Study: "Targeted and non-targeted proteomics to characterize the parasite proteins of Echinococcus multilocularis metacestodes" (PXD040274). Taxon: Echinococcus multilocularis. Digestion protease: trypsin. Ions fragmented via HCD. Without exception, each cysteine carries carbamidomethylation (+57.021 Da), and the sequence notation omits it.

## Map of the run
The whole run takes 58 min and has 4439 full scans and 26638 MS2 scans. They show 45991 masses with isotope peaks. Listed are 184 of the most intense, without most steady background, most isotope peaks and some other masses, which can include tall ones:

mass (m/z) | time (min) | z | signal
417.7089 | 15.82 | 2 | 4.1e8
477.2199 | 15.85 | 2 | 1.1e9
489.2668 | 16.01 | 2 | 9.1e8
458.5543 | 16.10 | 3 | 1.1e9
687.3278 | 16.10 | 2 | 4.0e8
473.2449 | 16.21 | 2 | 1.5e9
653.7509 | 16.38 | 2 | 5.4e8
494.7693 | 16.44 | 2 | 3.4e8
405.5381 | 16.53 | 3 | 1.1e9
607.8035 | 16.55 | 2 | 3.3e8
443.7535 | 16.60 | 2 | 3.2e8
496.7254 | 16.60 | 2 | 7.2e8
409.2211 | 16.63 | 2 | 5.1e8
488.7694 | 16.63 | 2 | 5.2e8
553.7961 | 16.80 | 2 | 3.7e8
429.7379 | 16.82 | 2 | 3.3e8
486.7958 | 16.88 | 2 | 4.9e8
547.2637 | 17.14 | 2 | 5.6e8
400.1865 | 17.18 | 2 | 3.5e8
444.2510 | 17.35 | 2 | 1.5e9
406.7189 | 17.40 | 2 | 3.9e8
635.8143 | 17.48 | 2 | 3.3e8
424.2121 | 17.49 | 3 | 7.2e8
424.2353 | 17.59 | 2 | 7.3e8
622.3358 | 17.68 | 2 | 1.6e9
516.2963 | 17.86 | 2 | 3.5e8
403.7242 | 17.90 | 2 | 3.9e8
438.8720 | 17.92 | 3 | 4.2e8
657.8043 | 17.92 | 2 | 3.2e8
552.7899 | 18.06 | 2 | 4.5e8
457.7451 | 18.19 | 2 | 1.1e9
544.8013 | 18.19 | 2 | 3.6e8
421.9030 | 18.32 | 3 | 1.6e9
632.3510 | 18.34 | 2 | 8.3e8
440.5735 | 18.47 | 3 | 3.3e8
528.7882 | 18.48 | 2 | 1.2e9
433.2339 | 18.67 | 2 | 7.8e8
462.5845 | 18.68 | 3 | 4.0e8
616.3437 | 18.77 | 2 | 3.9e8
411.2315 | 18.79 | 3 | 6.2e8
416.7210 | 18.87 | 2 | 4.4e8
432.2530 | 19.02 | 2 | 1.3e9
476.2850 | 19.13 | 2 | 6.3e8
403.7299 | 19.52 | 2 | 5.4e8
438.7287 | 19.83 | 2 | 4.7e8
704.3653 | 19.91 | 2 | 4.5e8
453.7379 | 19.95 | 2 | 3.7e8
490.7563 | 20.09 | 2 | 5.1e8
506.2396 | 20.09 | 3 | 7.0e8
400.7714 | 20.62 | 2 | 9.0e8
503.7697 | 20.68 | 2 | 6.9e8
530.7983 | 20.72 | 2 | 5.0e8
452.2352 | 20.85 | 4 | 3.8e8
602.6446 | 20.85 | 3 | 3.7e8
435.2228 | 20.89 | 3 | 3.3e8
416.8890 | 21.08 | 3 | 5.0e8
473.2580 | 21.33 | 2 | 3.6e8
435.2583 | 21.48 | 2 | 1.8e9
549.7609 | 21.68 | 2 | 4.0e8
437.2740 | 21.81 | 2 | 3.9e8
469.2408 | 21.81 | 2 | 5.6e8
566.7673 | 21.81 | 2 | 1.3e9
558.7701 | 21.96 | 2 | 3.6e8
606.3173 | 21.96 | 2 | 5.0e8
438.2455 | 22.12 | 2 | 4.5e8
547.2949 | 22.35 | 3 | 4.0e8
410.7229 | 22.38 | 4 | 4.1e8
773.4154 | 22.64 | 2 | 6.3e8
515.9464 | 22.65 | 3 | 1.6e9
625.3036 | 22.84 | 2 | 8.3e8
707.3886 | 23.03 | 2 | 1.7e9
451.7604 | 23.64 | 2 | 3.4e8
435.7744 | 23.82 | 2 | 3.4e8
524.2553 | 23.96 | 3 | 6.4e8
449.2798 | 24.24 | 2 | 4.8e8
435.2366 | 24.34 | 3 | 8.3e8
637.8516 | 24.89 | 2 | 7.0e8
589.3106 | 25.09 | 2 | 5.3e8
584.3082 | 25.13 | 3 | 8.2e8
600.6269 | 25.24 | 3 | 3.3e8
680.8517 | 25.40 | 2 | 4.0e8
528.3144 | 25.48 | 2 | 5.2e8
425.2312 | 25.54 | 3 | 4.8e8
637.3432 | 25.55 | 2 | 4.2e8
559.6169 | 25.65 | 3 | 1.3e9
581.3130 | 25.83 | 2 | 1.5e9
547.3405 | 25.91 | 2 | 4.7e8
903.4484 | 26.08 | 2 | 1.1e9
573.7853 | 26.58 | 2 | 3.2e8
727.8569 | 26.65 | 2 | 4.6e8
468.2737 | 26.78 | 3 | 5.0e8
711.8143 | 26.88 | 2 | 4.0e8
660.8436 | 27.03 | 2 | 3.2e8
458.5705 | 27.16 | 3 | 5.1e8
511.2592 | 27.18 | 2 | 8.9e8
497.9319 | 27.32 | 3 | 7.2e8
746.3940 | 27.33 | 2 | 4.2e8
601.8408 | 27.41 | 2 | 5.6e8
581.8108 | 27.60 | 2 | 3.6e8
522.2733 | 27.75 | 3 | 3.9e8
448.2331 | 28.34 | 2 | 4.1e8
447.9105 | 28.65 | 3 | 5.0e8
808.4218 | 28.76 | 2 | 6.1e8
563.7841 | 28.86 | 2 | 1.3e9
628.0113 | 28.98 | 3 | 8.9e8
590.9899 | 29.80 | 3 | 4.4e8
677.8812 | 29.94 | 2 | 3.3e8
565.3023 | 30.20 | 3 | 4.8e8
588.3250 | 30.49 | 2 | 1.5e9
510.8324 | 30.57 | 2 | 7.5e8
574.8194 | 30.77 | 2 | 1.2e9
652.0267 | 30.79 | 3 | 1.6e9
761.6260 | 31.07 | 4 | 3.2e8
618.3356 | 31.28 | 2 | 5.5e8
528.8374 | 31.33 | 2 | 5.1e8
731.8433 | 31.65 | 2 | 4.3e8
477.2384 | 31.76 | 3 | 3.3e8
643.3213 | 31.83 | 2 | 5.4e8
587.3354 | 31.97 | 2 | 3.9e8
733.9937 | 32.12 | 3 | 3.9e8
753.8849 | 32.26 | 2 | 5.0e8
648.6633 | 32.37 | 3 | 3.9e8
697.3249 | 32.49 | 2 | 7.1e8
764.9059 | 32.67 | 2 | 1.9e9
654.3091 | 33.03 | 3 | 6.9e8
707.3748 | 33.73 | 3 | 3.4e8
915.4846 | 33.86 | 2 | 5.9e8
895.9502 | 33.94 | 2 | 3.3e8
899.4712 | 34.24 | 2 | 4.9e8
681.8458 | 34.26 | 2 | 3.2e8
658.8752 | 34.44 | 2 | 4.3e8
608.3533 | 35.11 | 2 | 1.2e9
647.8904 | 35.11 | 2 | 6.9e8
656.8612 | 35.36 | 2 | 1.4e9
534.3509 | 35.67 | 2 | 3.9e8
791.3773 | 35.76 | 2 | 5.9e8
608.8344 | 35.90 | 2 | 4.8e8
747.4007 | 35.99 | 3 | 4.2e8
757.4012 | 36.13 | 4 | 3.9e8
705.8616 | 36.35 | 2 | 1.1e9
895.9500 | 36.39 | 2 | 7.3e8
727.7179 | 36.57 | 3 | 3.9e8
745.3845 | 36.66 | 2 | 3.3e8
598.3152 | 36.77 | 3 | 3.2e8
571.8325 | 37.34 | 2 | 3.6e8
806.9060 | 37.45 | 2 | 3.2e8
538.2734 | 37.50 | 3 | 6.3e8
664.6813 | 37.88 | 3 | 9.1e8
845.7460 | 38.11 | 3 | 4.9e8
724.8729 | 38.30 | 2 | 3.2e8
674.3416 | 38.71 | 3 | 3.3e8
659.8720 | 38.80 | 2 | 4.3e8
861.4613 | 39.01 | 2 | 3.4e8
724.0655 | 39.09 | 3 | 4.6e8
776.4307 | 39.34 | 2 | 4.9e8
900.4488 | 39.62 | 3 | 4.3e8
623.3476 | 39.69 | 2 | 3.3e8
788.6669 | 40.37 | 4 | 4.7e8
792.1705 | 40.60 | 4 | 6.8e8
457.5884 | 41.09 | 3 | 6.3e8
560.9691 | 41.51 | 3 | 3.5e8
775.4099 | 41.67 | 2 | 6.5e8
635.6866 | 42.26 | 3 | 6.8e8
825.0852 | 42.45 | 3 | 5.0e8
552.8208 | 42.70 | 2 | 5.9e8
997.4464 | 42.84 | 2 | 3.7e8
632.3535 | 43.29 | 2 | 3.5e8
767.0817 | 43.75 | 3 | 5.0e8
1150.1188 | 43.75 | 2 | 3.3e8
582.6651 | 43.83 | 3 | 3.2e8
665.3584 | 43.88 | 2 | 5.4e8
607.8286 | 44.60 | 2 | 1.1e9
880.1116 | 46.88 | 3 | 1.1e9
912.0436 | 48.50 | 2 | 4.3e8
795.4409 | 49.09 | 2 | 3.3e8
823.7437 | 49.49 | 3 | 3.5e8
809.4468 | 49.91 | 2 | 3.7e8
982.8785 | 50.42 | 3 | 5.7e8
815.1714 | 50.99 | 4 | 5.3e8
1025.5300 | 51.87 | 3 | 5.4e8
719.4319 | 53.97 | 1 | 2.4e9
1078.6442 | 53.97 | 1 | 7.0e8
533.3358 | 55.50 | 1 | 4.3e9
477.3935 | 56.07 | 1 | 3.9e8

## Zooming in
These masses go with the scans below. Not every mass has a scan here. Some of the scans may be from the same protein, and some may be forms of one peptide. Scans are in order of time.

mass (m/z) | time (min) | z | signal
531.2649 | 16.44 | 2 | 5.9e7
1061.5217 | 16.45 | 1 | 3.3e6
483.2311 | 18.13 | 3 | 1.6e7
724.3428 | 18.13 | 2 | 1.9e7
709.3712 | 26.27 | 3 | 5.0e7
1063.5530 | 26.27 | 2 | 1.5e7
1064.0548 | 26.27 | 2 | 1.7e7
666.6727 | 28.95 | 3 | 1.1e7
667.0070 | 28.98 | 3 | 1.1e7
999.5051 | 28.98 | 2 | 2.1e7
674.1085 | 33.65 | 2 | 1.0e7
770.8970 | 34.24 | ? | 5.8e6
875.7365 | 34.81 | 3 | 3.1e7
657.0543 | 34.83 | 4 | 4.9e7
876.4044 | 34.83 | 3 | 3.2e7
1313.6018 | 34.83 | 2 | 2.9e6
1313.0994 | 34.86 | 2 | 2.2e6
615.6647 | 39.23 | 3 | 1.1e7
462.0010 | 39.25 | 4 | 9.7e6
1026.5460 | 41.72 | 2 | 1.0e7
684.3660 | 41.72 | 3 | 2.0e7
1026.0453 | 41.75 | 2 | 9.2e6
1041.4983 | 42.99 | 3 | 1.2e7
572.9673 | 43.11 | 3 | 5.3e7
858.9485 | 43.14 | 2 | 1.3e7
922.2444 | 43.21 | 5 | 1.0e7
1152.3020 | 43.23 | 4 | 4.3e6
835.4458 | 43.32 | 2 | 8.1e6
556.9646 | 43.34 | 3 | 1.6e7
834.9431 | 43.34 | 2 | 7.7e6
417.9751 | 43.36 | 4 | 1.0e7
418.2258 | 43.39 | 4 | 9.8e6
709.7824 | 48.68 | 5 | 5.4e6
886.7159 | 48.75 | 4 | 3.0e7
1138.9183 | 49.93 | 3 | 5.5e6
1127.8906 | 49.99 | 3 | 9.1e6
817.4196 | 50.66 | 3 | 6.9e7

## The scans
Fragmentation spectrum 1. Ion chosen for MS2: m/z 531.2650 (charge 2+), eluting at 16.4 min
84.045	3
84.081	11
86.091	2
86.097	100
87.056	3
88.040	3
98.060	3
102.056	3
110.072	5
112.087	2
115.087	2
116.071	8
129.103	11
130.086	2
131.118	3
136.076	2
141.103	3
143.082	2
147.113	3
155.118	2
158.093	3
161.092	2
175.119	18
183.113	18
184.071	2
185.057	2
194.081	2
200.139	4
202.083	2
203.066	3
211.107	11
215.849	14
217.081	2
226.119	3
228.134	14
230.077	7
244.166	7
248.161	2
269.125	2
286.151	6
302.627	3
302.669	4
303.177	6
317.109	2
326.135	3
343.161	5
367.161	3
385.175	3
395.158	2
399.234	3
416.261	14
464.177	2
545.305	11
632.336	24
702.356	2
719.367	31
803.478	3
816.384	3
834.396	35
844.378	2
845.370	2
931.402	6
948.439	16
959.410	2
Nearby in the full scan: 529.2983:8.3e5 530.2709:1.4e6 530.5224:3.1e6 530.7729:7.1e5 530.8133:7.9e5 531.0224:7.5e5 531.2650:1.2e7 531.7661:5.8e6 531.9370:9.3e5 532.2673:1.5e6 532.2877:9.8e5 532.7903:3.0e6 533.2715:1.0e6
Peptide: LNDSSELQR [high]
Explained peaks:
  84.045 imm E-H2O
  86.097 imm L/I
  87.056 imm N
  88.040 imm D
  102.056 imm E
  112.087 imm R-NH3
  158.093 y1-NH3
  175.119 y1
  185.057 int(DS-H2O)
  200.139 a2
  202.083 int(ND-CO)
  203.066 int(DS)
  211.107 b2-NH3
  217.081 int(SE)
  228.134 b2
  230.077 int(ND)
  286.151 y2-NH3
  303.177 y2
  317.109 int(NDS)
  326.135 b3-NH3
  343.161 b3
  399.234 y3-NH3
  416.261 y3
  545.305 y4
  632.336 y5
  719.367 y6
  816.384 y7-H2O
  834.396 y7
  948.439 y8

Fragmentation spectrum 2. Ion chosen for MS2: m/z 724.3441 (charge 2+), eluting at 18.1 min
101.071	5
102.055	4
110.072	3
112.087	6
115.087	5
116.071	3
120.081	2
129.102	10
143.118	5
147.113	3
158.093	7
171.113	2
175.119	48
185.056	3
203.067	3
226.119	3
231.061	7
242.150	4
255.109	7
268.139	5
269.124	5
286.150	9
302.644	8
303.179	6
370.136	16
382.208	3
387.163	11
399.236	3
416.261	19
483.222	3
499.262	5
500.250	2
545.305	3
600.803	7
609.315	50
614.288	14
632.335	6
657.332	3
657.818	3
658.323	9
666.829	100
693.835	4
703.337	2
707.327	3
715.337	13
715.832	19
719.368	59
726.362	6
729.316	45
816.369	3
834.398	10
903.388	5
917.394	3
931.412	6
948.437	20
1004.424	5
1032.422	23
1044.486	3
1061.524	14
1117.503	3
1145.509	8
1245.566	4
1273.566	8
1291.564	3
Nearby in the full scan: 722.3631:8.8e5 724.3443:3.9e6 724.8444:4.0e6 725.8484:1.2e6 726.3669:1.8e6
Compared with scan 1, this peptide measures about 386.16 Da heavier. Recurring here: that scan's y1, y2, y3, y4, y5, y6, y7 and y8. Moved by the same mass: scan 1's b2 to 614.288 (b5 here), b3 to 729.316 (b6 here).
Peptide: DDRLNDSSELQR [high]
Explained peaks:
  101.071 imm Q
  102.055 imm E
  112.087 imm R-NH3
  158.093 y1-NH3
  175.119 y1
  203.067 a2
  231.061 b2
  242.150 int(LQ)
  286.150 y2-NH3
  303.179 y2
  370.136 b3-NH3
  387.163 b3
  399.236 y3-NH3
  416.261 y3
  483.222 b4-NH3
  499.262 int(DRLN)
  500.250 b4
  545.305 y4
  600.803 y10-NH3^2
  609.315 y10^2
  614.288 b5
  632.335 y5
  657.818 y11-H2O^2
  666.829 y11^2
  715.337 precursor-H2O^2
  715.832 precursor-NH3^2
  719.368 y6
  729.316 b6
  834.398 y7
  903.388 b8
  931.412 y8-NH3
  948.437 y8
  1004.424 a9
  1032.422 b9
  1061.524 y9
  1145.509 b10
  1245.566 a11
  1273.566 b11

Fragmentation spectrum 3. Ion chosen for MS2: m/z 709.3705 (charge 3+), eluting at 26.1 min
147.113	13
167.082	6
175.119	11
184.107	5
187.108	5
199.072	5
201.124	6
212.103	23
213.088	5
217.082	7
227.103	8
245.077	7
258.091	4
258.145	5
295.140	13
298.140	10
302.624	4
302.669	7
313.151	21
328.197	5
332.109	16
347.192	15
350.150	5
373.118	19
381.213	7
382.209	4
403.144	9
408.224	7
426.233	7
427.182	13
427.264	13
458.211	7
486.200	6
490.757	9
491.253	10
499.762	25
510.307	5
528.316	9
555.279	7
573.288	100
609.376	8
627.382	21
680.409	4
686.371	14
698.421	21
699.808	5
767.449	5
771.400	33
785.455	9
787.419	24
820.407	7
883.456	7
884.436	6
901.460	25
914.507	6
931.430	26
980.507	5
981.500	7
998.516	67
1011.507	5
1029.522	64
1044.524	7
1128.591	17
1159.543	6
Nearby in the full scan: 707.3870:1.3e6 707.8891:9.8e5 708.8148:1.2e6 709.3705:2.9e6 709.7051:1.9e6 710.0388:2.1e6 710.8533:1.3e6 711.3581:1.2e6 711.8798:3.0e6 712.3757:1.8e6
Peptide: KAQVTVASEDVPNTLPEAEK [high]
Explained peaks:
  147.113 y1
  184.107 int(PN-CO)
  199.072 int(SE-H2O)
  201.124 int(VT)
  212.103 int(PN)
  217.082 int(SE)
  227.103 int(PE)
  245.077 int(ED)
  258.145 y2-H2O
  295.140 int(PNT-H2O)
  298.140 int(PEA)
  313.151 int(PNT)
  328.197 b3
  332.109 int(SED)
  347.192 y3
  403.144 int(ASED)
  426.233 int(PNTL)
  427.182 int(PEAE)
  427.264 b4
  490.757 y9-H2O^2
  491.253 y9-NH3^2
  499.762 y9^2
  510.307 b5-H2O
  528.316 b5
  555.279 y5-H2O
  573.288 y5
  609.376 b6-H2O
  627.382 b6
  680.409 b7-H2O
  686.371 y6
  698.421 b7
  767.449 b8-H2O
  785.455 b8
  787.419 y7
  883.456 y8-H2O
  884.436 y8-NH3
  901.460 y8
  980.507 y9-H2O
  998.516 y9
  1011.507 b10-H2O
  1029.522 b10
  1128.591 b11

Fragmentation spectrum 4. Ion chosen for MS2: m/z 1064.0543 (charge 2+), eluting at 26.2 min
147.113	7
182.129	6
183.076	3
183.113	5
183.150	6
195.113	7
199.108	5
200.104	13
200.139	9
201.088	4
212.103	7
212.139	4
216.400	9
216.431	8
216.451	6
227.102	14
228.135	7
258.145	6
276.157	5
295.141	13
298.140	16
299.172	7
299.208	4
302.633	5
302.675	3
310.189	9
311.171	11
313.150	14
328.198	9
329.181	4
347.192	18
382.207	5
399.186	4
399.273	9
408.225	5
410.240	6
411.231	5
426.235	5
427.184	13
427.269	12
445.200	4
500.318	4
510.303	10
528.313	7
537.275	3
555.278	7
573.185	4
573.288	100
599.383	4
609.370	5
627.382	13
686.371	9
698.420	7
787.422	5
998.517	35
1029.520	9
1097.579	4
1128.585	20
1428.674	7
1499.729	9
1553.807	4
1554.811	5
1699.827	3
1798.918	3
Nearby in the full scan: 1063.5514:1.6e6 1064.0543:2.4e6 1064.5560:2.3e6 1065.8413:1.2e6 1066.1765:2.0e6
Peptide: KAQVTVASEDVPNTLPEAEK as its M+1 isotope [high]
Explained peaks:
  147.113 y1
  182.129 b2-H2O
  183.076 int(EA-H2O)
  183.113 b2-NH3
  199.108 int(PE-CO)
  200.104 int(AQ)
  200.139 b2
  201.088 int(EA)
  212.103 int(PN)
  227.102 int(PE)
  228.135 int(QV)
  258.145 y2-H2O
  276.157 y2
  295.141 int(PNT-H2O)
  298.140 int(PEA)
  299.172 int(AQV)
  310.189 b3-H2O
  311.171 b3-NH3
  313.150 int(PNT)
  328.198 b3
  329.181 y3-H2O
  347.192 y3
  399.273 a4
  410.240 b4-NH3
  426.235 int(PNTL)
  427.184 int(PEAE)
  427.269 b4
  500.318 a5
  510.303 b5-H2O
  528.313 b5
  555.278 y5-H2O
  573.288 y5
  599.383 a6
  609.370 b6-H2O
  627.382 b6
  686.371 y6
  698.420 b7
  787.422 y7
  998.517 y9
  1029.520 b10
  1097.579 y10
  1128.585 b11
  1428.674 y13
  1499.729 y14
  1553.807 b15
  1554.811 b15 isotope
  1699.827 y16
  1798.918 y17

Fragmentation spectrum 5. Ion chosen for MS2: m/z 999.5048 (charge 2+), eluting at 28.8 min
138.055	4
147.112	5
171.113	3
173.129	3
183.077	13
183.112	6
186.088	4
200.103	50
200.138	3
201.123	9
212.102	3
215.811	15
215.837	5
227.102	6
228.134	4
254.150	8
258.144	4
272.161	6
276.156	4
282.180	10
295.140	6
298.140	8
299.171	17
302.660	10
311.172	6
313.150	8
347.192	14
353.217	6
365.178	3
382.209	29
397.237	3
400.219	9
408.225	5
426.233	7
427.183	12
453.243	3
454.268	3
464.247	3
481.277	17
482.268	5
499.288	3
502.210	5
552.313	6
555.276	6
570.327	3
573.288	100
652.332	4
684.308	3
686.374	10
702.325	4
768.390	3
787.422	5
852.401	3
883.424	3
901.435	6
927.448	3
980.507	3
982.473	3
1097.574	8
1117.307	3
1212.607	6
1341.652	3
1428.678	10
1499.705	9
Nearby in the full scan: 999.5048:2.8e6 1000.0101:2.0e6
Relative to scan 3, this peptide measures about 128.09 Da lighter. Recurring here: that scan's y1, y3, y5, y6 and y7. Shifted by that mass: that scan's b3 to 200.103 (b2 here), b4 to 299.171 (b3 here), b5 to 400.219 (b4 here), b6 to 499.288 (b5 here), b7 to 570.327 (b6 here).
Peptide: AQVTVASEDVPNTLPEAEK [high]
Explained peaks:
  147.112 y1
  171.113 int(VA)
  173.129 int(VT-CO)
  183.077 b2-NH3
  183.112 int(VT-H2O)
  200.103 b2
  200.138 int(QV-CO)
  201.123 int(VT)
  212.102 int(PN)
  227.102 int(PE)
  228.134 int(QV)
  254.150 int(TVA-H2O)
  258.144 y2-H2O
  272.161 int(TVA)
  276.156 y2
  295.140 int(PNT-H2O)
  298.140 int(PEA)
  299.171 b3
  311.172 int(VPN)
  313.150 int(PNT)
  347.192 y3
  382.209 b4-H2O
  400.219 b4
  426.233 int(PNTL)
  427.183 int(PEAE)
  481.277 b5-H2O
  482.268 b5-NH3
  499.288 b5
  552.313 b6-H2O
  555.276 y5-H2O
  570.327 b6
  573.288 y5
  652.332 int(PNTLPE)
  686.374 y6
  768.390 b8-H2O
  787.422 y7
  883.424 b9-H2O
  901.435 b9
  980.507 y9-H2O
  982.473 b10-H2O
  1097.574 y10
  1212.607 y11
  1341.652 y12
  1428.678 y13
  1499.705 y14

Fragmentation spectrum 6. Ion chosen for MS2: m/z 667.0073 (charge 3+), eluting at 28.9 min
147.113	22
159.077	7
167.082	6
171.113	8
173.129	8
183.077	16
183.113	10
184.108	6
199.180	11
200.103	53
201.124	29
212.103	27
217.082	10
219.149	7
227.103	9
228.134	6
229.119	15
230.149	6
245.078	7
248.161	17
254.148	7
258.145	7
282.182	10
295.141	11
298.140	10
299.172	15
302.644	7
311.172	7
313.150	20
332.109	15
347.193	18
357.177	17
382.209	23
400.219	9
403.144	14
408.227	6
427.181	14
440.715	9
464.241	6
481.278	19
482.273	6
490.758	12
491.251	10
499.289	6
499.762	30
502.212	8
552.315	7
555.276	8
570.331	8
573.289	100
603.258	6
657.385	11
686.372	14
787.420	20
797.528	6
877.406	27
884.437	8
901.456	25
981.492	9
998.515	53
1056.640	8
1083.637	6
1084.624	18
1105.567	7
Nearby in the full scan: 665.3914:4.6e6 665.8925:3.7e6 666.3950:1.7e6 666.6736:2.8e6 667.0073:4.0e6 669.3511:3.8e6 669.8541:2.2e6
Peptide: AQVTVASEDVPNTLPEAEK as its M+1 isotope [high]
Explained peaks:
  147.113 y1
  159.077 int(AS)
  171.113 int(VA)
  173.129 int(VT-CO)
  183.077 b2-NH3
  183.113 int(VT-H2O)
  184.108 int(PN-CO)
  200.103 b2
  201.124 int(VT)
  212.103 int(PN)
  217.082 int(SE)
  227.103 int(PE)
  228.134 int(QV)
  245.078 int(ED)
  258.145 y2-H2O
  295.141 int(PNT-H2O)
  298.140 int(PEA)
  299.172 b3
  311.172 int(VPN)
  313.150 int(PNT)
  332.109 int(SED)
  347.193 y3
  382.209 b4-H2O
  400.219 b4
  403.144 int(ASED)
  427.181 int(PEAE)
  481.278 b5-H2O
  490.758 y9-H2O^2
  491.251 y9-NH3^2
  499.289 b5
  499.762 y9^2
  552.315 b6-H2O
  555.276 y5-H2O
  573.289 y5
  686.372 y6
  787.420 y7
  884.437 y8-NH3
  901.456 y8
  981.492 y9-NH3
  998.515 y9

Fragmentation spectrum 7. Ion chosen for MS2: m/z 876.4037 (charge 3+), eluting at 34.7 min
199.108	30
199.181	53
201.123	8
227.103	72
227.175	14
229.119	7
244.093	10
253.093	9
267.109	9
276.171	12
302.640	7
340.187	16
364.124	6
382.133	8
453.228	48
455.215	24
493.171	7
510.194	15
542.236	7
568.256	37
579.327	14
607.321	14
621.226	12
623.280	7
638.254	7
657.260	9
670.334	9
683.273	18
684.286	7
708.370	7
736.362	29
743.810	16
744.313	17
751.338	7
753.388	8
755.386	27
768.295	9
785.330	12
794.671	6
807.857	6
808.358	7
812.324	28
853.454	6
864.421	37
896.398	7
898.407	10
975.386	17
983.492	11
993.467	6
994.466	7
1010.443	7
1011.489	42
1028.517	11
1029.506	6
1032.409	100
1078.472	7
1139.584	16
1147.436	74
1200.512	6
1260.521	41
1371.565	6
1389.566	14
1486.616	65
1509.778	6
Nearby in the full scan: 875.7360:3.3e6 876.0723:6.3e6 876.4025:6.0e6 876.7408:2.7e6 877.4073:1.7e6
Peptide: LLQDHEQFKPEIDGYEDDFMR as its M+2 isotope [high]
Explained peaks:
  199.108 int(PE-CO)
  199.181 a2
  201.123 int(ID-CO)
  227.103 int(PE)
  227.175 b2
  229.119 int(ID)
  244.093 int(QD)
  253.093 int(DH)
  267.109 int(HE)
  276.171 int(FK)
  340.187 int(PEI)
  364.124 int(DHE-H2O)
  382.133 int(DHE)
  453.228 y3
  455.215 int(PEID)
  510.194 int(QDHE)
  542.236 int(HEQF)
  568.256 y4
  579.327 a5
  607.321 b5
  708.370 a6
  736.362 b6
  743.810 y12^2
  744.313 y12^2 isotope
  807.857 y13^2
  808.358 y13^2 isotope
  812.324 y6
  864.421 b7
  975.386 y7
  983.492 a8
  994.466 b8-NH3
  1011.489 b8
  1032.409 y8
  1078.472 y17^2
  1139.584 b9
  1147.436 y9
  1260.521 y10
  1371.565 y11-H2O
  1389.566 y11
  1486.616 y12

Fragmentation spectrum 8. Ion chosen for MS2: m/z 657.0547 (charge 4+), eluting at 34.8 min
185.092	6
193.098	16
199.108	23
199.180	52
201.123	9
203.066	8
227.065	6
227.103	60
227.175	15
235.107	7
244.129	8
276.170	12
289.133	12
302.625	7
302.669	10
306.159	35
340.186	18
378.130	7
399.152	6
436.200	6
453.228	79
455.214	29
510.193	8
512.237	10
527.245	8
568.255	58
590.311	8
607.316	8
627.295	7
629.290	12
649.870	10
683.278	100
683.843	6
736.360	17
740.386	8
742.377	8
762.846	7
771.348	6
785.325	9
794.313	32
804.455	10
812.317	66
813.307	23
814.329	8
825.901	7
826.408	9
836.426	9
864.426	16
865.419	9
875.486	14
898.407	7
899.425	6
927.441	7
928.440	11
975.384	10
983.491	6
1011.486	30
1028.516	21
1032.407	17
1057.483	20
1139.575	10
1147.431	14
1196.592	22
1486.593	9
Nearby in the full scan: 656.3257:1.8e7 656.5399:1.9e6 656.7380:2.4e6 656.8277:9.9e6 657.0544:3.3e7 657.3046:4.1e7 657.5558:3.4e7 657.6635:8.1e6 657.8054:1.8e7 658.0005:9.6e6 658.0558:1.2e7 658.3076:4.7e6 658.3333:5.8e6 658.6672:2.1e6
Peptide: LLQDHEQFKPEIDGYEDDFMR [high]
Explained peaks:
  199.108 int(PE-CO)
  199.180 a2
  227.103 int(PE)
  227.175 b2
  276.170 int(FK)
  289.133 y2-NH3
  306.159 y2
  340.186 int(PEI)
  378.130 int(DDF)
  436.200 y3-NH3
  453.228 y3
  455.214 int(PEID)
  510.193 int(QDHE)
  512.237 int(PEIDG)
  568.255 y4
  607.316 b5
  683.278 y5
  736.360 b6
  794.313 y6-H2O
  812.317 y6
  825.901 b14^2
  826.408 b14^2 isotope
  836.426 a7
  864.426 b7
  975.384 y7
  983.491 a8
  1011.486 b8
  1032.407 y8
  1139.575 b9
  1147.431 y9
  1486.593 y12

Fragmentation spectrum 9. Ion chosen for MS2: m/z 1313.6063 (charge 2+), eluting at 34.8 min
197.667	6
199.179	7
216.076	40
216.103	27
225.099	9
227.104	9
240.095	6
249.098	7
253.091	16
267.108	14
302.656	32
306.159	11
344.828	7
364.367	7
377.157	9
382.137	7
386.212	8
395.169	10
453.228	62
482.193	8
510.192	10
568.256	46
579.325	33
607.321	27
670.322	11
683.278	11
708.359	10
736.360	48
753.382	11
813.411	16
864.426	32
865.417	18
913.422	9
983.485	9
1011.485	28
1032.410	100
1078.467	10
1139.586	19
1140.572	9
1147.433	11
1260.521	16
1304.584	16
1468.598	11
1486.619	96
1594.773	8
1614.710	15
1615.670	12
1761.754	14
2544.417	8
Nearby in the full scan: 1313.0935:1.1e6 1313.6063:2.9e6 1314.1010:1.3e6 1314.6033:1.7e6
Peptide: LLQDHEQFKPEIDGYEDDFMR as its M+1 isotope [high]
Explained peaks:
  199.179 a2
  225.099 int(DH-CO)
  227.104 int(PE)
  249.098 int(HE-H2O)
  253.091 int(DH)
  267.108 int(HE)
  306.159 y2
  377.157 int(HEQ-H2O)
  382.137 int(DHE)
  395.169 int(HEQ)
  453.228 y3
  510.192 int(QDHE)
  568.256 y4
  579.325 a5
  607.321 b5
  683.278 y5
  736.360 b6
  864.426 b7
  1011.485 b8
  1032.410 y8
  1078.467 y17^2
  1139.586 b9
  1147.433 y9
  1260.521 y10
  1304.584 precursor-NH3^2
  1468.598 y12-H2O
  1486.619 y12
  1614.710 y13
  1761.754 y14

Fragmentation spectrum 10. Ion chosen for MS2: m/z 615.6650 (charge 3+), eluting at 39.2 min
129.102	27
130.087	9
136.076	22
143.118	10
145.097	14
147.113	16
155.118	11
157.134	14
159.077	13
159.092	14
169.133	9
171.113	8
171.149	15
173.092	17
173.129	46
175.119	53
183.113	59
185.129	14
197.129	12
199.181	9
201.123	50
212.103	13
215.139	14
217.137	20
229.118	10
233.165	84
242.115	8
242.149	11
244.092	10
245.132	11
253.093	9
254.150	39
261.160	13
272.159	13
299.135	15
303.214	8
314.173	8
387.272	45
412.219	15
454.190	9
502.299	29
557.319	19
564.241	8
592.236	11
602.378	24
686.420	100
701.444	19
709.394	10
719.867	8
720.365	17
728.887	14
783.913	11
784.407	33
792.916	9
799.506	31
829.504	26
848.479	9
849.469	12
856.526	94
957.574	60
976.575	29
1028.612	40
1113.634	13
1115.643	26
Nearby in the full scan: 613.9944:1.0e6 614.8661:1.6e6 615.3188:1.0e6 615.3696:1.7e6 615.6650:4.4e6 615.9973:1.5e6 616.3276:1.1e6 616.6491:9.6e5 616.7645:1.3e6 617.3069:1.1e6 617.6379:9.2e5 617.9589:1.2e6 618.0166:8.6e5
Peptide: FLQDLDHFQVWLRK [high]
Explained peaks:
  129.102 y1-H2O
  130.087 y1-NH3
  147.113 y1
  159.092 imm W
  233.165 a2
  261.160 b2
  303.214 y2
  557.319 y8^2
  602.378 y4
  701.444 y5
  728.887 y11^2
  783.913 y12-H2O^2
  784.407 y12-NH3^2
  792.916 y12^2
  829.504 y6
  849.469 y13^2
  976.575 y7
  1113.634 y8
Probable second peptide in the scan: LSATGLALDLVR (2+), giving y1 175.119, b2 201.123, b3 272.159, y3 387.272, y4 502.299, y6 686.420, y7 799.506, y8 856.526, y9 957.574, y10 1028.612, y11 1115.643

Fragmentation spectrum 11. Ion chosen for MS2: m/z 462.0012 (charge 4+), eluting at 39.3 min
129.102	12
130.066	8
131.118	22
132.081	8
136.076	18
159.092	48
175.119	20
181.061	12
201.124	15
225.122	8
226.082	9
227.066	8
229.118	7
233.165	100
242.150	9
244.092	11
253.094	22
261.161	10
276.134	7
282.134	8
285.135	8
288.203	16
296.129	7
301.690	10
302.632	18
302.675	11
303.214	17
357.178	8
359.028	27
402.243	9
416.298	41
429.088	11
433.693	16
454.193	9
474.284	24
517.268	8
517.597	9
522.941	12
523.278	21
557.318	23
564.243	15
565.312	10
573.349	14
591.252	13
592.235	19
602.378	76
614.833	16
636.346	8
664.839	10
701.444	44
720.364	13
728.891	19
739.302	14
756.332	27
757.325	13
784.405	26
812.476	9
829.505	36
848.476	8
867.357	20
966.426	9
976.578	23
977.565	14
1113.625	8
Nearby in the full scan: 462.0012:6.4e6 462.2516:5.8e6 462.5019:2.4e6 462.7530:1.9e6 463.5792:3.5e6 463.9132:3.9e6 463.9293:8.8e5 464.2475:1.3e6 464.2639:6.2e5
The same neutral mass as scan 10, in a different charge state and at about the same time. Shared peaks include scan 10's y2, y4, y5, y6, y7, y8, y8^2 and y11^2.
Peptide: FLQDLDHFQVWLRK [high]
Explained peaks:
  129.102 y1-H2O
  159.092 imm W
  201.124 int(DL-CO)
  229.118 int(DL)
  233.165 a2
  242.150 int(LQ)
  244.092 int(QD)
  253.094 int(DH)
  261.161 b2
  276.134 int(FQ)
  285.135 int(HF)
  301.690 y4^2
  303.214 y2
  357.178 int(LQD)
  416.298 y3
  557.318 y8^2
  602.378 y4
  614.833 y9^2
  701.444 y5
  720.364 y11-NH3^2
  728.891 y11^2
  784.405 y12-NH3^2
  812.476 y6-NH3
  829.505 y6
  976.578 y7
  1113.625 y8

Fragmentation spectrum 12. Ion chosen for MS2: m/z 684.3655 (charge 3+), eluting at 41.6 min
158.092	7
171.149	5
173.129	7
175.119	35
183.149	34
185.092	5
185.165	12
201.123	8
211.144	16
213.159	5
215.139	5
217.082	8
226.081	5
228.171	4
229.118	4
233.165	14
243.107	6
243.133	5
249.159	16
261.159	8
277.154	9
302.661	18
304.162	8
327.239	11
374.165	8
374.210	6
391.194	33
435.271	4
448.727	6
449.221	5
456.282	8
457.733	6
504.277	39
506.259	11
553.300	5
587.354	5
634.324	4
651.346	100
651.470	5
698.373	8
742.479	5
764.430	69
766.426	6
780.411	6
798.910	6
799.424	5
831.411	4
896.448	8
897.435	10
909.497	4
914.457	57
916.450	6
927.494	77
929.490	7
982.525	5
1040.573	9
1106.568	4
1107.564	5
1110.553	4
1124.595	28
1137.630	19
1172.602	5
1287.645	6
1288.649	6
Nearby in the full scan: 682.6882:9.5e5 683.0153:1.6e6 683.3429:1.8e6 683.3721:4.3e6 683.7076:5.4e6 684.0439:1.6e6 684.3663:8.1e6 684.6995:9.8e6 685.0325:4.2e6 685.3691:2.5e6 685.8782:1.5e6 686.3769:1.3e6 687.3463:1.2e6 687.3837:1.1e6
Peptide: KVVENQTDPLYLFLSER [high]
Explained peaks:
  158.092 y1-NH3
  173.129 int(LS-CO)
  175.119 y1
  201.123 int(LS)
  211.144 b2-NH3
  217.082 int(TD)
  228.171 b2
  229.118 int(VE)
  233.165 int(LF-CO)
  243.107 int(NQ)
  261.159 int(LF)
  277.154 b5-NH3^2
  304.162 y2
  327.239 b3
  374.165 y3-NH3
  374.210 int(PLY)
  391.194 y3
  448.727 b8-H2O^2
  449.221 b8-NH3^2
  456.282 b4
  457.733 b8^2
  504.277 y4
  506.259 b9^2
  553.300 b5-NH3
  634.324 y5-NH3
  651.346 y5
  764.430 y6
  799.424 b7
  896.448 b8-H2O
  897.435 b8-NH3
  914.457 b8
  927.494 y7
  1040.573 y8
  1107.564 b10-NH3
  1124.595 b10
  1137.630 y9

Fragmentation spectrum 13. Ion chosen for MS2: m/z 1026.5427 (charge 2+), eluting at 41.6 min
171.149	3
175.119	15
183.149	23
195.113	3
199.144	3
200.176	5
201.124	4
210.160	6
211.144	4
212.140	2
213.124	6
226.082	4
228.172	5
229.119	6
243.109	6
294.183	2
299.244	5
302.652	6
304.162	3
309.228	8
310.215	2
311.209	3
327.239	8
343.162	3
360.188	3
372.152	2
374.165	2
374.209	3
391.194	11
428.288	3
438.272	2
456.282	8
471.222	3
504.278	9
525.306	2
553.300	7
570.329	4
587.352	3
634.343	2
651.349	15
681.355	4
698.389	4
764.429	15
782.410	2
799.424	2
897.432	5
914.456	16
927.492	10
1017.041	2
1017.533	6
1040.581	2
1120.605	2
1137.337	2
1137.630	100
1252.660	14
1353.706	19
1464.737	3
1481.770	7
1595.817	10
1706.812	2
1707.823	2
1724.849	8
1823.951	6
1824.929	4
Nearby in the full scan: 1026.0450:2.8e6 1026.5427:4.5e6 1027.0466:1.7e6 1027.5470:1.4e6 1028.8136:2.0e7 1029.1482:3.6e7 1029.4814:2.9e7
Peptide: KVVENQTDPLYLFLSER as its M+1 isotope [high]
Explained peaks:
  171.149 int(VV-CO)
  175.119 y1
  199.144 int(VV)
  200.176 a2
  201.124 int(LS)
  210.160 b2-H2O
  211.144 b2-NH3
  228.172 b2
  229.119 int(VE)
  243.109 int(NQ)
  299.244 a3
  304.162 y2
  309.228 b3-H2O
  310.215 b3-NH3
  327.239 b3
  343.162 int(VEN)
  372.152 int(ENQ)
  374.165 y3-NH3
  374.209 int(PLY)
  391.194 y3
  428.288 a4
  438.272 b4-H2O
  456.282 b4
  471.222 int(VENQ)
  504.278 y4
  553.300 b5-NH3
  570.329 b5
  651.349 y5
  681.355 b6-NH3
  698.389 b6
  764.429 y6
  782.410 b7-NH3
  799.424 b7
  897.432 b8-NH3
  914.456 b8
  927.492 y7
  1017.041 precursor-H2O^2
  1017.533 precursor-NH3^2
  1040.581 y8
  1120.605 y9-NH3
  1137.630 y9
  1252.660 y10
  1353.706 y11
  1464.737 y12-NH3
  1481.770 y12
  1595.817 y13
  1707.823 y14-NH3
  1724.849 y14

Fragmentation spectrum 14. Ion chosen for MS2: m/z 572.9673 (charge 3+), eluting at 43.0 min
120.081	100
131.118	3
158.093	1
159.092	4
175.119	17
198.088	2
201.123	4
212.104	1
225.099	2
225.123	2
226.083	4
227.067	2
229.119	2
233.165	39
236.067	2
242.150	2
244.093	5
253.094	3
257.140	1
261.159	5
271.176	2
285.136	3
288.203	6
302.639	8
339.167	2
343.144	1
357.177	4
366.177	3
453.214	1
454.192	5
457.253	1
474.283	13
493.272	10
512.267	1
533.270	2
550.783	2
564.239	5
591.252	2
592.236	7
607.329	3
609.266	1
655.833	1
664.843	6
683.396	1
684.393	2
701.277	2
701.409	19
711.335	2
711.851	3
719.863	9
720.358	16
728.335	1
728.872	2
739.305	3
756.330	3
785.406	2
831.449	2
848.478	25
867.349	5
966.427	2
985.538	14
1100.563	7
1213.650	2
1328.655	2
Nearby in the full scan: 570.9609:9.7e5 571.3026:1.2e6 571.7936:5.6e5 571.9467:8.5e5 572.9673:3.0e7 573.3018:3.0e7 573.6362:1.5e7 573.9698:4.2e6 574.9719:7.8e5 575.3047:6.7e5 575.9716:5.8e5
Compared with scan 10, this peptide measures about 128.09 Da lighter. Shared peaks include scan 10's b2. Shifted by that mass: scan 10's y2 to 175.119 (y1 here), y4 to 474.283 (y3 here), y6 to 701.409 (y5 here), y7 to 848.478 (y6 here), y8 to 985.538 (y7 here).
Peptide: FLQDLDHFQVWLR [high]
Explained peaks:
  120.081 imm F
  158.093 y1-NH3
  159.092 imm W
  175.119 y1
  201.123 int(DL-CO)
  225.099 int(DH-CO)
  229.119 int(DL)
  233.165 a2
  242.150 int(LQ)
  244.093 int(QD)
  253.094 int(DH)
  257.140 int(HF-CO)
  261.159 b2
  271.176 y2-NH3
  285.136 int(HF)
  288.203 y2
  357.177 int(LQD)
  366.177 int(LDH)
  457.253 y3-NH3
  474.283 y3
  493.272 y7^2
  550.783 y8^2
  607.329 y9^2
  655.833 y10-H2O^2
  664.843 y10^2
  701.409 y5
  719.863 y11-H2O^2
  720.358 y11-NH3^2
  728.872 y11^2
  785.406 y12^2
  831.449 y6-NH3
  848.478 y6
  985.538 y7
  1100.563 y8
  1213.650 y9

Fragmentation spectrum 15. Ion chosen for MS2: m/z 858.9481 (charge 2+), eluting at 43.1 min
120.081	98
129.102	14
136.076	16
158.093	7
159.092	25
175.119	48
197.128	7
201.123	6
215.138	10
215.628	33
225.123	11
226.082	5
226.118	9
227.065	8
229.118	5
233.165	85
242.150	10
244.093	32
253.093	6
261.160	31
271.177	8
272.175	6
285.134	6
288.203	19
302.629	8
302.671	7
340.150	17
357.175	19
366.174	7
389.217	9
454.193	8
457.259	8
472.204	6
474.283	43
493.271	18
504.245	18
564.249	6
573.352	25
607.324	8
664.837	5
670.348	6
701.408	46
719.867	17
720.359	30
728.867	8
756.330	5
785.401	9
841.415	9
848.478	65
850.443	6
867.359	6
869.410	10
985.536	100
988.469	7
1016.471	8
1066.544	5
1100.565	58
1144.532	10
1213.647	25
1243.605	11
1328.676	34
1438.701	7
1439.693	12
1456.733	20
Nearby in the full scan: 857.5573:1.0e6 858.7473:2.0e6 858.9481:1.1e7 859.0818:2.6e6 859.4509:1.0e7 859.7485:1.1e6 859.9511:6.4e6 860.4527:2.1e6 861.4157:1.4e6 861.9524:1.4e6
Same neutral mass as scan 14, in a different charge state and at about the same time. Recurring here: scan 14's y6, y7, y7^2, y8, y9, y9^2, y10^2 and y11^2.
Peptide: FLQDLDHFQVWLR [high]
Explained peaks:
  120.081 imm F
  158.093 y1-NH3
  159.092 imm W
  175.119 y1
  201.123 int(DL-CO)
  229.118 int(DL)
  233.165 a2
  242.150 int(LQ)
  244.093 int(QD)
  253.093 int(DH)
  261.160 b2
  271.177 y2-NH3
  285.134 int(HF)
  288.203 y2
  357.175 int(LQD)
  366.174 int(LDH)
  389.217 b3
  457.259 y3-NH3
  472.204 int(QDLD)
  474.283 y3
  493.271 y7^2
  504.245 b4
  573.352 y4
  607.324 y9^2
  664.837 y10^2
  701.408 y5
  719.867 y11-H2O^2
  720.359 y11-NH3^2
  728.867 y11^2
  841.415 a7
  848.478 y6
  869.410 b7
  985.536 y7
  1016.471 b8
  1100.565 y8
  1144.532 b9
  1213.647 y9
  1243.605 b10
  1328.676 y10
  1439.693 y11-NH3
  1456.733 y11

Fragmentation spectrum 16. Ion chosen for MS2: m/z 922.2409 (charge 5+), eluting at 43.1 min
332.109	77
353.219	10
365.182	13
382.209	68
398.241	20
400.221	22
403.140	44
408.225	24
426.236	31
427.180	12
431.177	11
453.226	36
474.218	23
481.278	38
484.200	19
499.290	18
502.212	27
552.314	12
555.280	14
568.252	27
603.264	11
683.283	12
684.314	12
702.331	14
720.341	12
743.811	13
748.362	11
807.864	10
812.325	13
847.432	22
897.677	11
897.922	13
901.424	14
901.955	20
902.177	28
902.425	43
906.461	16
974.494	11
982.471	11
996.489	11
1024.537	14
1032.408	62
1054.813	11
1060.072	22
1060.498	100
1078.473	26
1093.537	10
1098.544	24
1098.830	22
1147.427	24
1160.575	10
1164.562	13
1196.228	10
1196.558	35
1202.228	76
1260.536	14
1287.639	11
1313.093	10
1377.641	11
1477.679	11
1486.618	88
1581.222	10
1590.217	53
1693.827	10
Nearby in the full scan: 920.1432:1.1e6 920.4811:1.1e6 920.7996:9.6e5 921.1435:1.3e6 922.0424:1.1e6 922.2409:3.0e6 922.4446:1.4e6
Peptide: AQVTVASEDVPN(deam)TLPEAEKLLQDHEQFKPEIDGYEDDFMR as its M+2 isotope [low]; AQVTVASEDVPNTLPEAEKLLQDHEQFKPEIDGYEDDFMR as its M+3 isotope [very low]; AQVTVASEDVPNTLPEAEKLLQ(deam)DHEQFKPEIDGYEDDFMR as its M+2 isotope [very low]
A deamidated peptide is hard to tell from a heavier isotope of the unmodified one.
Explained peaks for the leading candidate:
  332.109 int(SED)
  382.209 b4-H2O
  400.221 b4
  427.180 int(DVPN(deam))
  431.177 int(SEDV)
  453.226 y3
  481.278 b5-H2O
  499.290 b5
  552.314 b6-H2O
  555.280 int(PEAEK)
  568.252 y4
  683.283 y5
  743.811 y12^2
  807.864 y13^2
  812.325 y6
  901.424 b9
  902.425 b9 isotope
  982.471 b10-H2O
  1032.408 y8
  1060.498 y26^3
  1078.473 y17^2
  1147.427 y9
  1260.536 y10
  1313.093 y21^2
  1477.679 b39^3
  1486.618 y12
  1581.222 y26-H2O^2
  1590.217 y26^2

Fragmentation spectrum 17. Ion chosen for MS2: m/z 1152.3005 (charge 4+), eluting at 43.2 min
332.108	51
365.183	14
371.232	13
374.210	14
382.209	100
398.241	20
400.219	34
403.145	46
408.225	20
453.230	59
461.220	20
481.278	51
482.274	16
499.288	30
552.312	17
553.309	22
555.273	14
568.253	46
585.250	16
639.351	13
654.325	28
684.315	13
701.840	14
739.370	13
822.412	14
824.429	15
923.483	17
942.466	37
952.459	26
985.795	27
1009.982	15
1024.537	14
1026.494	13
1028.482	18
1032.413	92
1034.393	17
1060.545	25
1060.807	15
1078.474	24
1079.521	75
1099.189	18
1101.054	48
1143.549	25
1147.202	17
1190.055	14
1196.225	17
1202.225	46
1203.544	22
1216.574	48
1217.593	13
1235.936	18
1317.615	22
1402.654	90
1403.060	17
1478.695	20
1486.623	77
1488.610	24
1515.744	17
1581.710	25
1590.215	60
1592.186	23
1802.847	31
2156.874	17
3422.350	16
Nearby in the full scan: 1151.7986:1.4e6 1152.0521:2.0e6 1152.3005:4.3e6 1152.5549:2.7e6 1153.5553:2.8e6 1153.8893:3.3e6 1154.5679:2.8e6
Peptide: AQVTVASEDVPNTLPEAEKLLQDHEQFKPEIDGYEDDFMR as its M+2 isotope [low]
Explained peaks:
  332.108 int(SED)
  371.232 int(EKL)
  382.209 b4-H2O
  400.219 b4
  403.145 int(ASED)
  453.230 y3
  481.278 b5-H2O
  499.288 b5
  552.312 b6-H2O
  568.253 y4
  639.351 b7-H2O
  1032.413 y8
  1078.474 y17^2
  1079.521 b11-H2O
  1202.225 y30^3
  1486.623 y12
  1581.710 y26-NH3^2
  1590.215 y26^2
  1802.847 y30^2

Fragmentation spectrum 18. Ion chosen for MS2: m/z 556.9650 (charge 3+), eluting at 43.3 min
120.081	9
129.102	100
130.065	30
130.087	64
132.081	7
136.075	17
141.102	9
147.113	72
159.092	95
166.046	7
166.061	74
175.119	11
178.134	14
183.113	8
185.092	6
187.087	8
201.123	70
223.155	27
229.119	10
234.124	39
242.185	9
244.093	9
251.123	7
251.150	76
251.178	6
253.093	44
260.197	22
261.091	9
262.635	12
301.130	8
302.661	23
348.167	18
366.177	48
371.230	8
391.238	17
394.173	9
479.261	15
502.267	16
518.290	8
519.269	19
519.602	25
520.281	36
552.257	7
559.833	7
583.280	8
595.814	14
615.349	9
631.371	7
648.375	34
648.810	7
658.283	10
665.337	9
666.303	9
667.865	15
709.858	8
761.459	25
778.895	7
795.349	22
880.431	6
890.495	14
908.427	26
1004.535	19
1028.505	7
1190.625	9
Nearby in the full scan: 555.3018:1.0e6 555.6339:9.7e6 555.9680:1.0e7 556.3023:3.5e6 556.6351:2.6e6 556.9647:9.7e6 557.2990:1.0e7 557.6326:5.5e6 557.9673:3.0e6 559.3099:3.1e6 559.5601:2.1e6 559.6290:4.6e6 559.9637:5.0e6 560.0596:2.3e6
Peptide: IHDLWNELKEMLK [high]
Explained peaks:
  129.102 y1-H2O
  130.087 y1-NH3
  147.113 y1
  159.092 imm W
  201.123 int(DL-CO)
  223.155 a2
  229.119 int(DL)
  242.185 y2-H2O
  244.093 int(NE)
  251.150 b2
  253.093 int(HD)
  260.197 y2
  261.091 int(EM)
  301.130 int(WN)
  348.167 b3-H2O
  366.177 b3
  371.230 int(ELK)
  391.238 y3
  479.261 b4
  502.267 y4-H2O
  519.269 y12^3
  519.602 y12^3 isotope
  520.281 y4
  552.257 int(HDLW)
  595.814 y9^2
  648.375 y5
  665.337 b5
  761.459 y6
  880.431 a7
  890.495 y7
  908.427 b7
  1004.535 y8
  1190.625 y9

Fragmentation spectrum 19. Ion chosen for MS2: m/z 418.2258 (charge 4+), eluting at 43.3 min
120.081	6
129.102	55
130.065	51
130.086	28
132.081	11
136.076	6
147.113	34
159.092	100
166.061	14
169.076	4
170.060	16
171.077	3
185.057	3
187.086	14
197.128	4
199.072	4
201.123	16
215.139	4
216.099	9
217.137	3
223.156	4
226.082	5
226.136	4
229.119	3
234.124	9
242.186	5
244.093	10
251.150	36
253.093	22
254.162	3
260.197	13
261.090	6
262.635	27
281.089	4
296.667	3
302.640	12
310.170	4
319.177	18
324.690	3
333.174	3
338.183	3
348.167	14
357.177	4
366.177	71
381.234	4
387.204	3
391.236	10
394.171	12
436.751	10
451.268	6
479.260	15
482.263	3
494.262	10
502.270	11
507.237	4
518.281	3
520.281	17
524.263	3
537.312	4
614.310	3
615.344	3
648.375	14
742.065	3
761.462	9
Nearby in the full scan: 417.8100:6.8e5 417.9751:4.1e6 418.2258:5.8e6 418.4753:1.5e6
Peptide: IHDLWNELKEMLK as its M+1 isotope [high]
Explained peaks:
  129.102 y1-H2O
  130.086 y1-NH3
  147.113 y1
  159.092 imm W
  201.123 int(DL-CO)
  216.099 int(NE-CO)
  223.156 a2
  226.082 int(NE-H2O)
  229.119 int(DL)
  242.186 y2-H2O
  244.093 int(NE)
  251.150 b2
  253.093 int(HD)
  260.197 y2
  261.090 int(EM)
  324.690 y5^2
  333.174 b5^2
  338.183 a3
  348.167 b3-H2O
  357.177 int(NEL)
  366.177 b3
  381.234 y6^2
  391.236 y3
  436.751 y7-H2O^2
  451.268 a4
  479.260 b4
  494.262 y8-NH3^2
  502.270 y4-H2O
  520.281 y4
  648.375 y5
  761.462 y6

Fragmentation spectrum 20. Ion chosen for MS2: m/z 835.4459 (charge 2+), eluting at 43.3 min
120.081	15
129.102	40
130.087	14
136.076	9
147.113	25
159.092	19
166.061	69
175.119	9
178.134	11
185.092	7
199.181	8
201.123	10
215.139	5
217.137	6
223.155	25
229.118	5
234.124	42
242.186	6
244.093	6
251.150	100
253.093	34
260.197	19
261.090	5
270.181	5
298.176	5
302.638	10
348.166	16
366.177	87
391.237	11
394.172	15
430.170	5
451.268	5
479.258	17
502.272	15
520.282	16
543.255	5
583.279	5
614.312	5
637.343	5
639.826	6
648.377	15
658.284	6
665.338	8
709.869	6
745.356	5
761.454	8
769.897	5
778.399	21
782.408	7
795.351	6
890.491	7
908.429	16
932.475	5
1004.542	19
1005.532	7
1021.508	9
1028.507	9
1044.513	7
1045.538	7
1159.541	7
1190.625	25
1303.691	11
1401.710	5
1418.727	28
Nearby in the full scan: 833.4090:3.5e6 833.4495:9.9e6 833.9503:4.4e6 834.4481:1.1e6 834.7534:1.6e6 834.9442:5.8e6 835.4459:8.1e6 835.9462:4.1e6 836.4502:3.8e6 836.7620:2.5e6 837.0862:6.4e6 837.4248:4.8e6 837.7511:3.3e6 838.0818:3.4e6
Peptide: IHDLWNELKEMLK as its M+1 isotope [high]
Explained peaks:
  129.102 y1-H2O
  130.087 y1-NH3
  147.113 y1
  159.092 imm W
  201.123 int(DL-CO)
  223.155 a2
  229.118 int(DL)
  242.186 y2-H2O
  244.093 int(NE)
  251.150 b2
  253.093 int(HD)
  260.197 y2
  261.090 int(EM)
  348.166 b3-H2O
  366.177 b3
  391.237 y3
  430.170 int(WNE)
  451.268 a4
  479.258 b4
  502.272 y4-H2O
  520.282 y4
  543.255 int(LWNE)
  637.343 a5
  639.826 b10^2
  648.377 y5
  665.338 b5
  709.869 y11^2
  761.454 y6
  769.897 y12-NH3^2
  778.399 y12^2
  890.491 y7
  908.429 b7
  1004.542 y8
  1021.508 b8
  1190.625 y9
  1303.691 y10
  1401.710 y11-NH3
  1418.727 y11

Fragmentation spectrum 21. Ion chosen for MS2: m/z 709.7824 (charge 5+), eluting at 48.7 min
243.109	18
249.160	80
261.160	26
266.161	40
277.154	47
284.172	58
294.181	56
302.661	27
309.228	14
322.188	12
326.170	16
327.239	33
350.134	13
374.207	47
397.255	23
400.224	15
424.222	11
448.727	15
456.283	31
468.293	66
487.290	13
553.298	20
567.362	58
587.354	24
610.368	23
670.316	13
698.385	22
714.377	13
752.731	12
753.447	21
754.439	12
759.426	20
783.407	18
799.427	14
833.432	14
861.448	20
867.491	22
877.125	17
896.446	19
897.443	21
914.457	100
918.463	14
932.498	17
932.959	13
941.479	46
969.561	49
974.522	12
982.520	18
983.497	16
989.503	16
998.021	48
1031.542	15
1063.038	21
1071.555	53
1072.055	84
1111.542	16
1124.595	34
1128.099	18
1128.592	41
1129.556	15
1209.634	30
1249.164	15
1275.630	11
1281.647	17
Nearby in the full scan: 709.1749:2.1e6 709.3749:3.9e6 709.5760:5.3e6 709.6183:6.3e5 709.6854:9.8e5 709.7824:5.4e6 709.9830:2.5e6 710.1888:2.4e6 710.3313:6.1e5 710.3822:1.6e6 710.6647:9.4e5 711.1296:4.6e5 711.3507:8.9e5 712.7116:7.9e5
Peptide: KVVENQTDPLYLFLSERLDGIEDNWVALHK as its M+3 isotope [fairly high]
Explained peaks:
  243.109 int(NQ)
  261.160 int(LF)
  266.161 y2-H2O
  277.154 b5-NH3^2
  284.172 y2
  309.228 b3-H2O
  322.188 int(ALH)
  326.170 int(DPL)
  327.239 b3
  374.207 int(PLY)
  397.255 y3
  400.224 b7^2
  424.222 int(YLF)
  448.727 b8-H2O^2
  456.283 b4
  468.293 y4
  487.290 int(PLYL)
  553.298 b5-NH3
  567.362 y5
  698.385 b6
  753.447 y6
  799.427 b7
  833.432 y14^2
  867.491 y7
  896.446 b8-H2O
  897.443 b8-NH3
  914.457 b8
  932.959 y16-NH3^2
  941.479 y16^2
  982.520 y8
  989.503 y17-NH3^2
  998.021 y17^2
  1063.038 y18-NH3^2
  1071.555 y18^2
  1072.055 y18^2 isotope
  1111.542 y9
  1124.595 b10
  1128.099 y19^2
  1128.592 y19^2 isotope
  1209.634 y20^2
  1281.647 y11

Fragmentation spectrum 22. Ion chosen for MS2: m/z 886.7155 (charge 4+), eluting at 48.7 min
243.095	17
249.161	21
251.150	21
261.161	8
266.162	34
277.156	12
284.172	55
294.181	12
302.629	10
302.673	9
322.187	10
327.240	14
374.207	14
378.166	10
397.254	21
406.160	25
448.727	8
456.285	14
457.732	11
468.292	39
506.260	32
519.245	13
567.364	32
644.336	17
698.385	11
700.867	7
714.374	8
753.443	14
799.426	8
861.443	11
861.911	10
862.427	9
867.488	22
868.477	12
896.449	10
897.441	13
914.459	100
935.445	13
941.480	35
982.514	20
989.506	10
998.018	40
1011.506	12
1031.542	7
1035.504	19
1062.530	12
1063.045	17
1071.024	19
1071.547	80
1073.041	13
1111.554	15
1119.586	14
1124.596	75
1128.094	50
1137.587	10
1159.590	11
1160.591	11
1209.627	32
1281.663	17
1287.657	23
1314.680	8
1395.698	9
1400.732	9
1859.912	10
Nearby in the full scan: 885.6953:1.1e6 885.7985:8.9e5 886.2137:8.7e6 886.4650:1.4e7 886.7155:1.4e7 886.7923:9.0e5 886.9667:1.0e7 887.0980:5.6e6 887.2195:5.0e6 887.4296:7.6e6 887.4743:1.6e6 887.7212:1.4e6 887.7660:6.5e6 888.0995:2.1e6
Peptide: KVVENQTDPLYLFLSERLDGIEDNWVALHK as its M+2 isotope [high]
Explained peaks:
  251.150 int(LH)
  261.161 int(LF)
  266.162 y2-H2O
  277.156 b5-NH3^2
  284.172 y2
  322.187 int(ALH)
  327.240 b3
  374.207 int(PLY)
  397.254 y3
  448.727 b8-H2O^2
  456.285 b4
  457.732 b8^2
  468.292 y4
  506.260 b9^2
  567.364 y5
  644.336 b11^2
  698.385 b6
  700.867 b12^2
  753.443 y6
  799.426 b7
  867.488 y7
  896.449 b8-H2O
  897.441 b8-NH3
  914.459 b8
  941.480 y16^2
  982.514 y8
  989.506 y17-NH3^2
  998.018 y17^2
  1011.506 b9
  1063.045 y18-NH3^2
  1071.547 y18^2
  1111.554 y9
  1119.586 y19-NH3^2
  1124.596 b10
  1128.094 y19^2
  1159.590 b20^2
  1209.627 y20^2
  1281.663 y11
  1287.657 b11
  1314.680 y22^2
  1400.732 b12

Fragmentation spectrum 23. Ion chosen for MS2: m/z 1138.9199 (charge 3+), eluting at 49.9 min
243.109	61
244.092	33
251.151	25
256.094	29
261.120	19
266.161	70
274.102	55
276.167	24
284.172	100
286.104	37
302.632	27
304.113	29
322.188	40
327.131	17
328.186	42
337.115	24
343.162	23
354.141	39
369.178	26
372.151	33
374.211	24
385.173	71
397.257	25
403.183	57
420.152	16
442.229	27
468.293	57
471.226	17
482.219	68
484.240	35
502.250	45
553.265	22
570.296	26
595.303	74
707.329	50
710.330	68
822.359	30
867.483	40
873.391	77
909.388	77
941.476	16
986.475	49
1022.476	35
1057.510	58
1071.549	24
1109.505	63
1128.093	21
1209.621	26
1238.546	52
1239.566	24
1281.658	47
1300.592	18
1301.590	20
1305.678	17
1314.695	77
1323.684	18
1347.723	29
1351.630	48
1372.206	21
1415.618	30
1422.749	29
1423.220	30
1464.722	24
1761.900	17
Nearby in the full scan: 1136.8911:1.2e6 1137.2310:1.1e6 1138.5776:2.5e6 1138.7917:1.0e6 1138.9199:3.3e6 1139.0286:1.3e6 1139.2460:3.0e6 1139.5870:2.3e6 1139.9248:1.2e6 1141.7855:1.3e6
Peptide: VVENQTDPLYLFLSERLDGIEDNWVALHK as its M+1 isotope [high]
Explained peaks:
  266.161 y2-H2O
  284.172 y2
  322.188 int(ALH)
  328.186 b3
  343.162 int(VEN)
  354.141 int(ENQ-H2O)
  372.151 int(ENQ)
  397.257 y3
  442.229 b4
  468.293 y4
  553.265 b5-NH3
  867.483 y7
  941.476 y16^2
  1071.549 y18^2
  1128.093 y19^2
  1209.621 y20^2
  1281.658 y11
  1305.678 y22-H2O^2
  1314.695 y22^2
  1372.206 y23^2
  1464.722 b25-H2O^2

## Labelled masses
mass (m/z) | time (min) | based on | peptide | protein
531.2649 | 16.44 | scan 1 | LNDSSELQR | Spectrin beta chain (A0A068YF82)
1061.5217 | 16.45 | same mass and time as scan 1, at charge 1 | LNDSSELQR | Spectrin beta chain (A0A068YF82)
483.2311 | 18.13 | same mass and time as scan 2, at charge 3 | DDRLNDSSELQR | Spectrin beta chain (A0A068YF82)
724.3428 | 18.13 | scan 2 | DDRLNDSSELQR | Spectrin beta chain (A0A068YF82)
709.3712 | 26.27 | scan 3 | KAQVTVASEDVPNTLPEAEK | Spectrin beta chain (A0A068YF82)
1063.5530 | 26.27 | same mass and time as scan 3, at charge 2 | KAQVTVASEDVPNTLPEAEK | Spectrin beta chain (A0A068YF82)
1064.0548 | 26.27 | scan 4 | KAQVTVASEDVPNTLPEAEK as its M+1 isotope | Spectrin beta chain (A0A068YF82)
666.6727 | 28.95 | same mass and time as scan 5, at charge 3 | AQVTVASEDVPNTLPEAEK | Spectrin beta chain (A0A068YF82)
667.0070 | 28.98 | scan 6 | AQVTVASEDVPNTLPEAEK as its M+1 isotope | Spectrin beta chain (A0A068YF82)
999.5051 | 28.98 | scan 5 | AQVTVASEDVPNTLPEAEK | Spectrin beta chain (A0A068YF82)
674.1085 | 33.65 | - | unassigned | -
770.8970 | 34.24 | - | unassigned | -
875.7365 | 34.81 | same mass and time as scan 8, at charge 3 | LLQDHEQFKPEIDGYEDDFMR | Spectrin beta chain (A0A068YF82)
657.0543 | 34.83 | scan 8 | LLQDHEQFKPEIDGYEDDFMR | Spectrin beta chain (A0A068YF82)
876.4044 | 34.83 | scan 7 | LLQDHEQFKPEIDGYEDDFMR as its M+2 isotope | Spectrin beta chain (A0A068YF82)
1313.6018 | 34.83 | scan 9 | LLQDHEQFKPEIDGYEDDFMR as its M+1 isotope | Spectrin beta chain (A0A068YF82)
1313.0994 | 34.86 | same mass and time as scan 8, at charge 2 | LLQDHEQFKPEIDGYEDDFMR | Spectrin beta chain (A0A068YF82)
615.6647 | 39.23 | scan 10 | FLQDLDHFQVWLRK | Spectrin beta chain (A0A068YF82)
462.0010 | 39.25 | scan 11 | FLQDLDHFQVWLRK | Spectrin beta chain (A0A068YF82)
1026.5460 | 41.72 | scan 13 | KVVENQTDPLYLFLSER as its M+1 isotope | Spectrin beta chain (A0A068YF82)
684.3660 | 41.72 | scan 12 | KVVENQTDPLYLFLSER | Spectrin beta chain (A0A068YF82)
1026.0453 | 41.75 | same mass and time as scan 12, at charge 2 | KVVENQTDPLYLFLSER | Spectrin beta chain (A0A068YF82)
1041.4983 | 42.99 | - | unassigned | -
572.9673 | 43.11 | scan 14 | FLQDLDHFQVWLR | Spectrin beta chain (A0A068YF82)
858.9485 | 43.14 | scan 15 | FLQDLDHFQVWLR | Spectrin beta chain (A0A068YF82)
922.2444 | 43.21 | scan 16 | AQVTVASEDVPN(deam)TLPEAEKLLQDHEQFKPEIDGYEDDFMR as its M+2 isotope (uncertain) | Spectrin beta chain (A0A068YF82)
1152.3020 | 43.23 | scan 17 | AQVTVASEDVPNTLPEAEKLLQDHEQFKPEIDGYEDDFMR as its M+2 isotope (uncertain) | Spectrin beta chain (A0A068YF82), if the peptide is right
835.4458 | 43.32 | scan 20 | IHDLWNELKEMLK as its M+1 isotope | Spectrin beta chain (A0A068YF82)
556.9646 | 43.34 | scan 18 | IHDLWNELKEMLK | Spectrin beta chain (A0A068YF82)
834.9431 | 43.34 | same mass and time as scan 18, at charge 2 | IHDLWNELKEMLK | Spectrin beta chain (A0A068YF82)
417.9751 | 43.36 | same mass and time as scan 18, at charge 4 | IHDLWNELKEMLK | Spectrin beta chain (A0A068YF82)
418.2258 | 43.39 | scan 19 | IHDLWNELKEMLK as its M+1 isotope | Spectrin beta chain (A0A068YF82)
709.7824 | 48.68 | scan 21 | KVVENQTDPLYLFLSERLDGIEDNWVALHK as its M+3 isotope | Spectrin beta chain (A0A068YF82)
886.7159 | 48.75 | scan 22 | KVVENQTDPLYLFLSERLDGIEDNWVALHK as its M+2 isotope | Spectrin beta chain (A0A068YF82)
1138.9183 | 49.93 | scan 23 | VVENQTDPLYLFLSERLDGIEDNWVALHK as its M+1 isotope | Spectrin beta chain (A0A068YF82)
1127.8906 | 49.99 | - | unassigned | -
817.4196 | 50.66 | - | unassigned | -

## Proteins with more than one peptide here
- Scans 1, 2, 3, 4, 5, 6, 7, 8, 9, 10, 11, 12, 13, 14, 15, 16, 18, 19, 20, 21, 22 and 23: 12 peptides of Spectrin beta chain (EmuJ_000849000, A0A068YF82). These scans cover residues 1032-1044, 1047-1112 and 1119-1148 of its 2332 residues. Scan 17 may belong here too.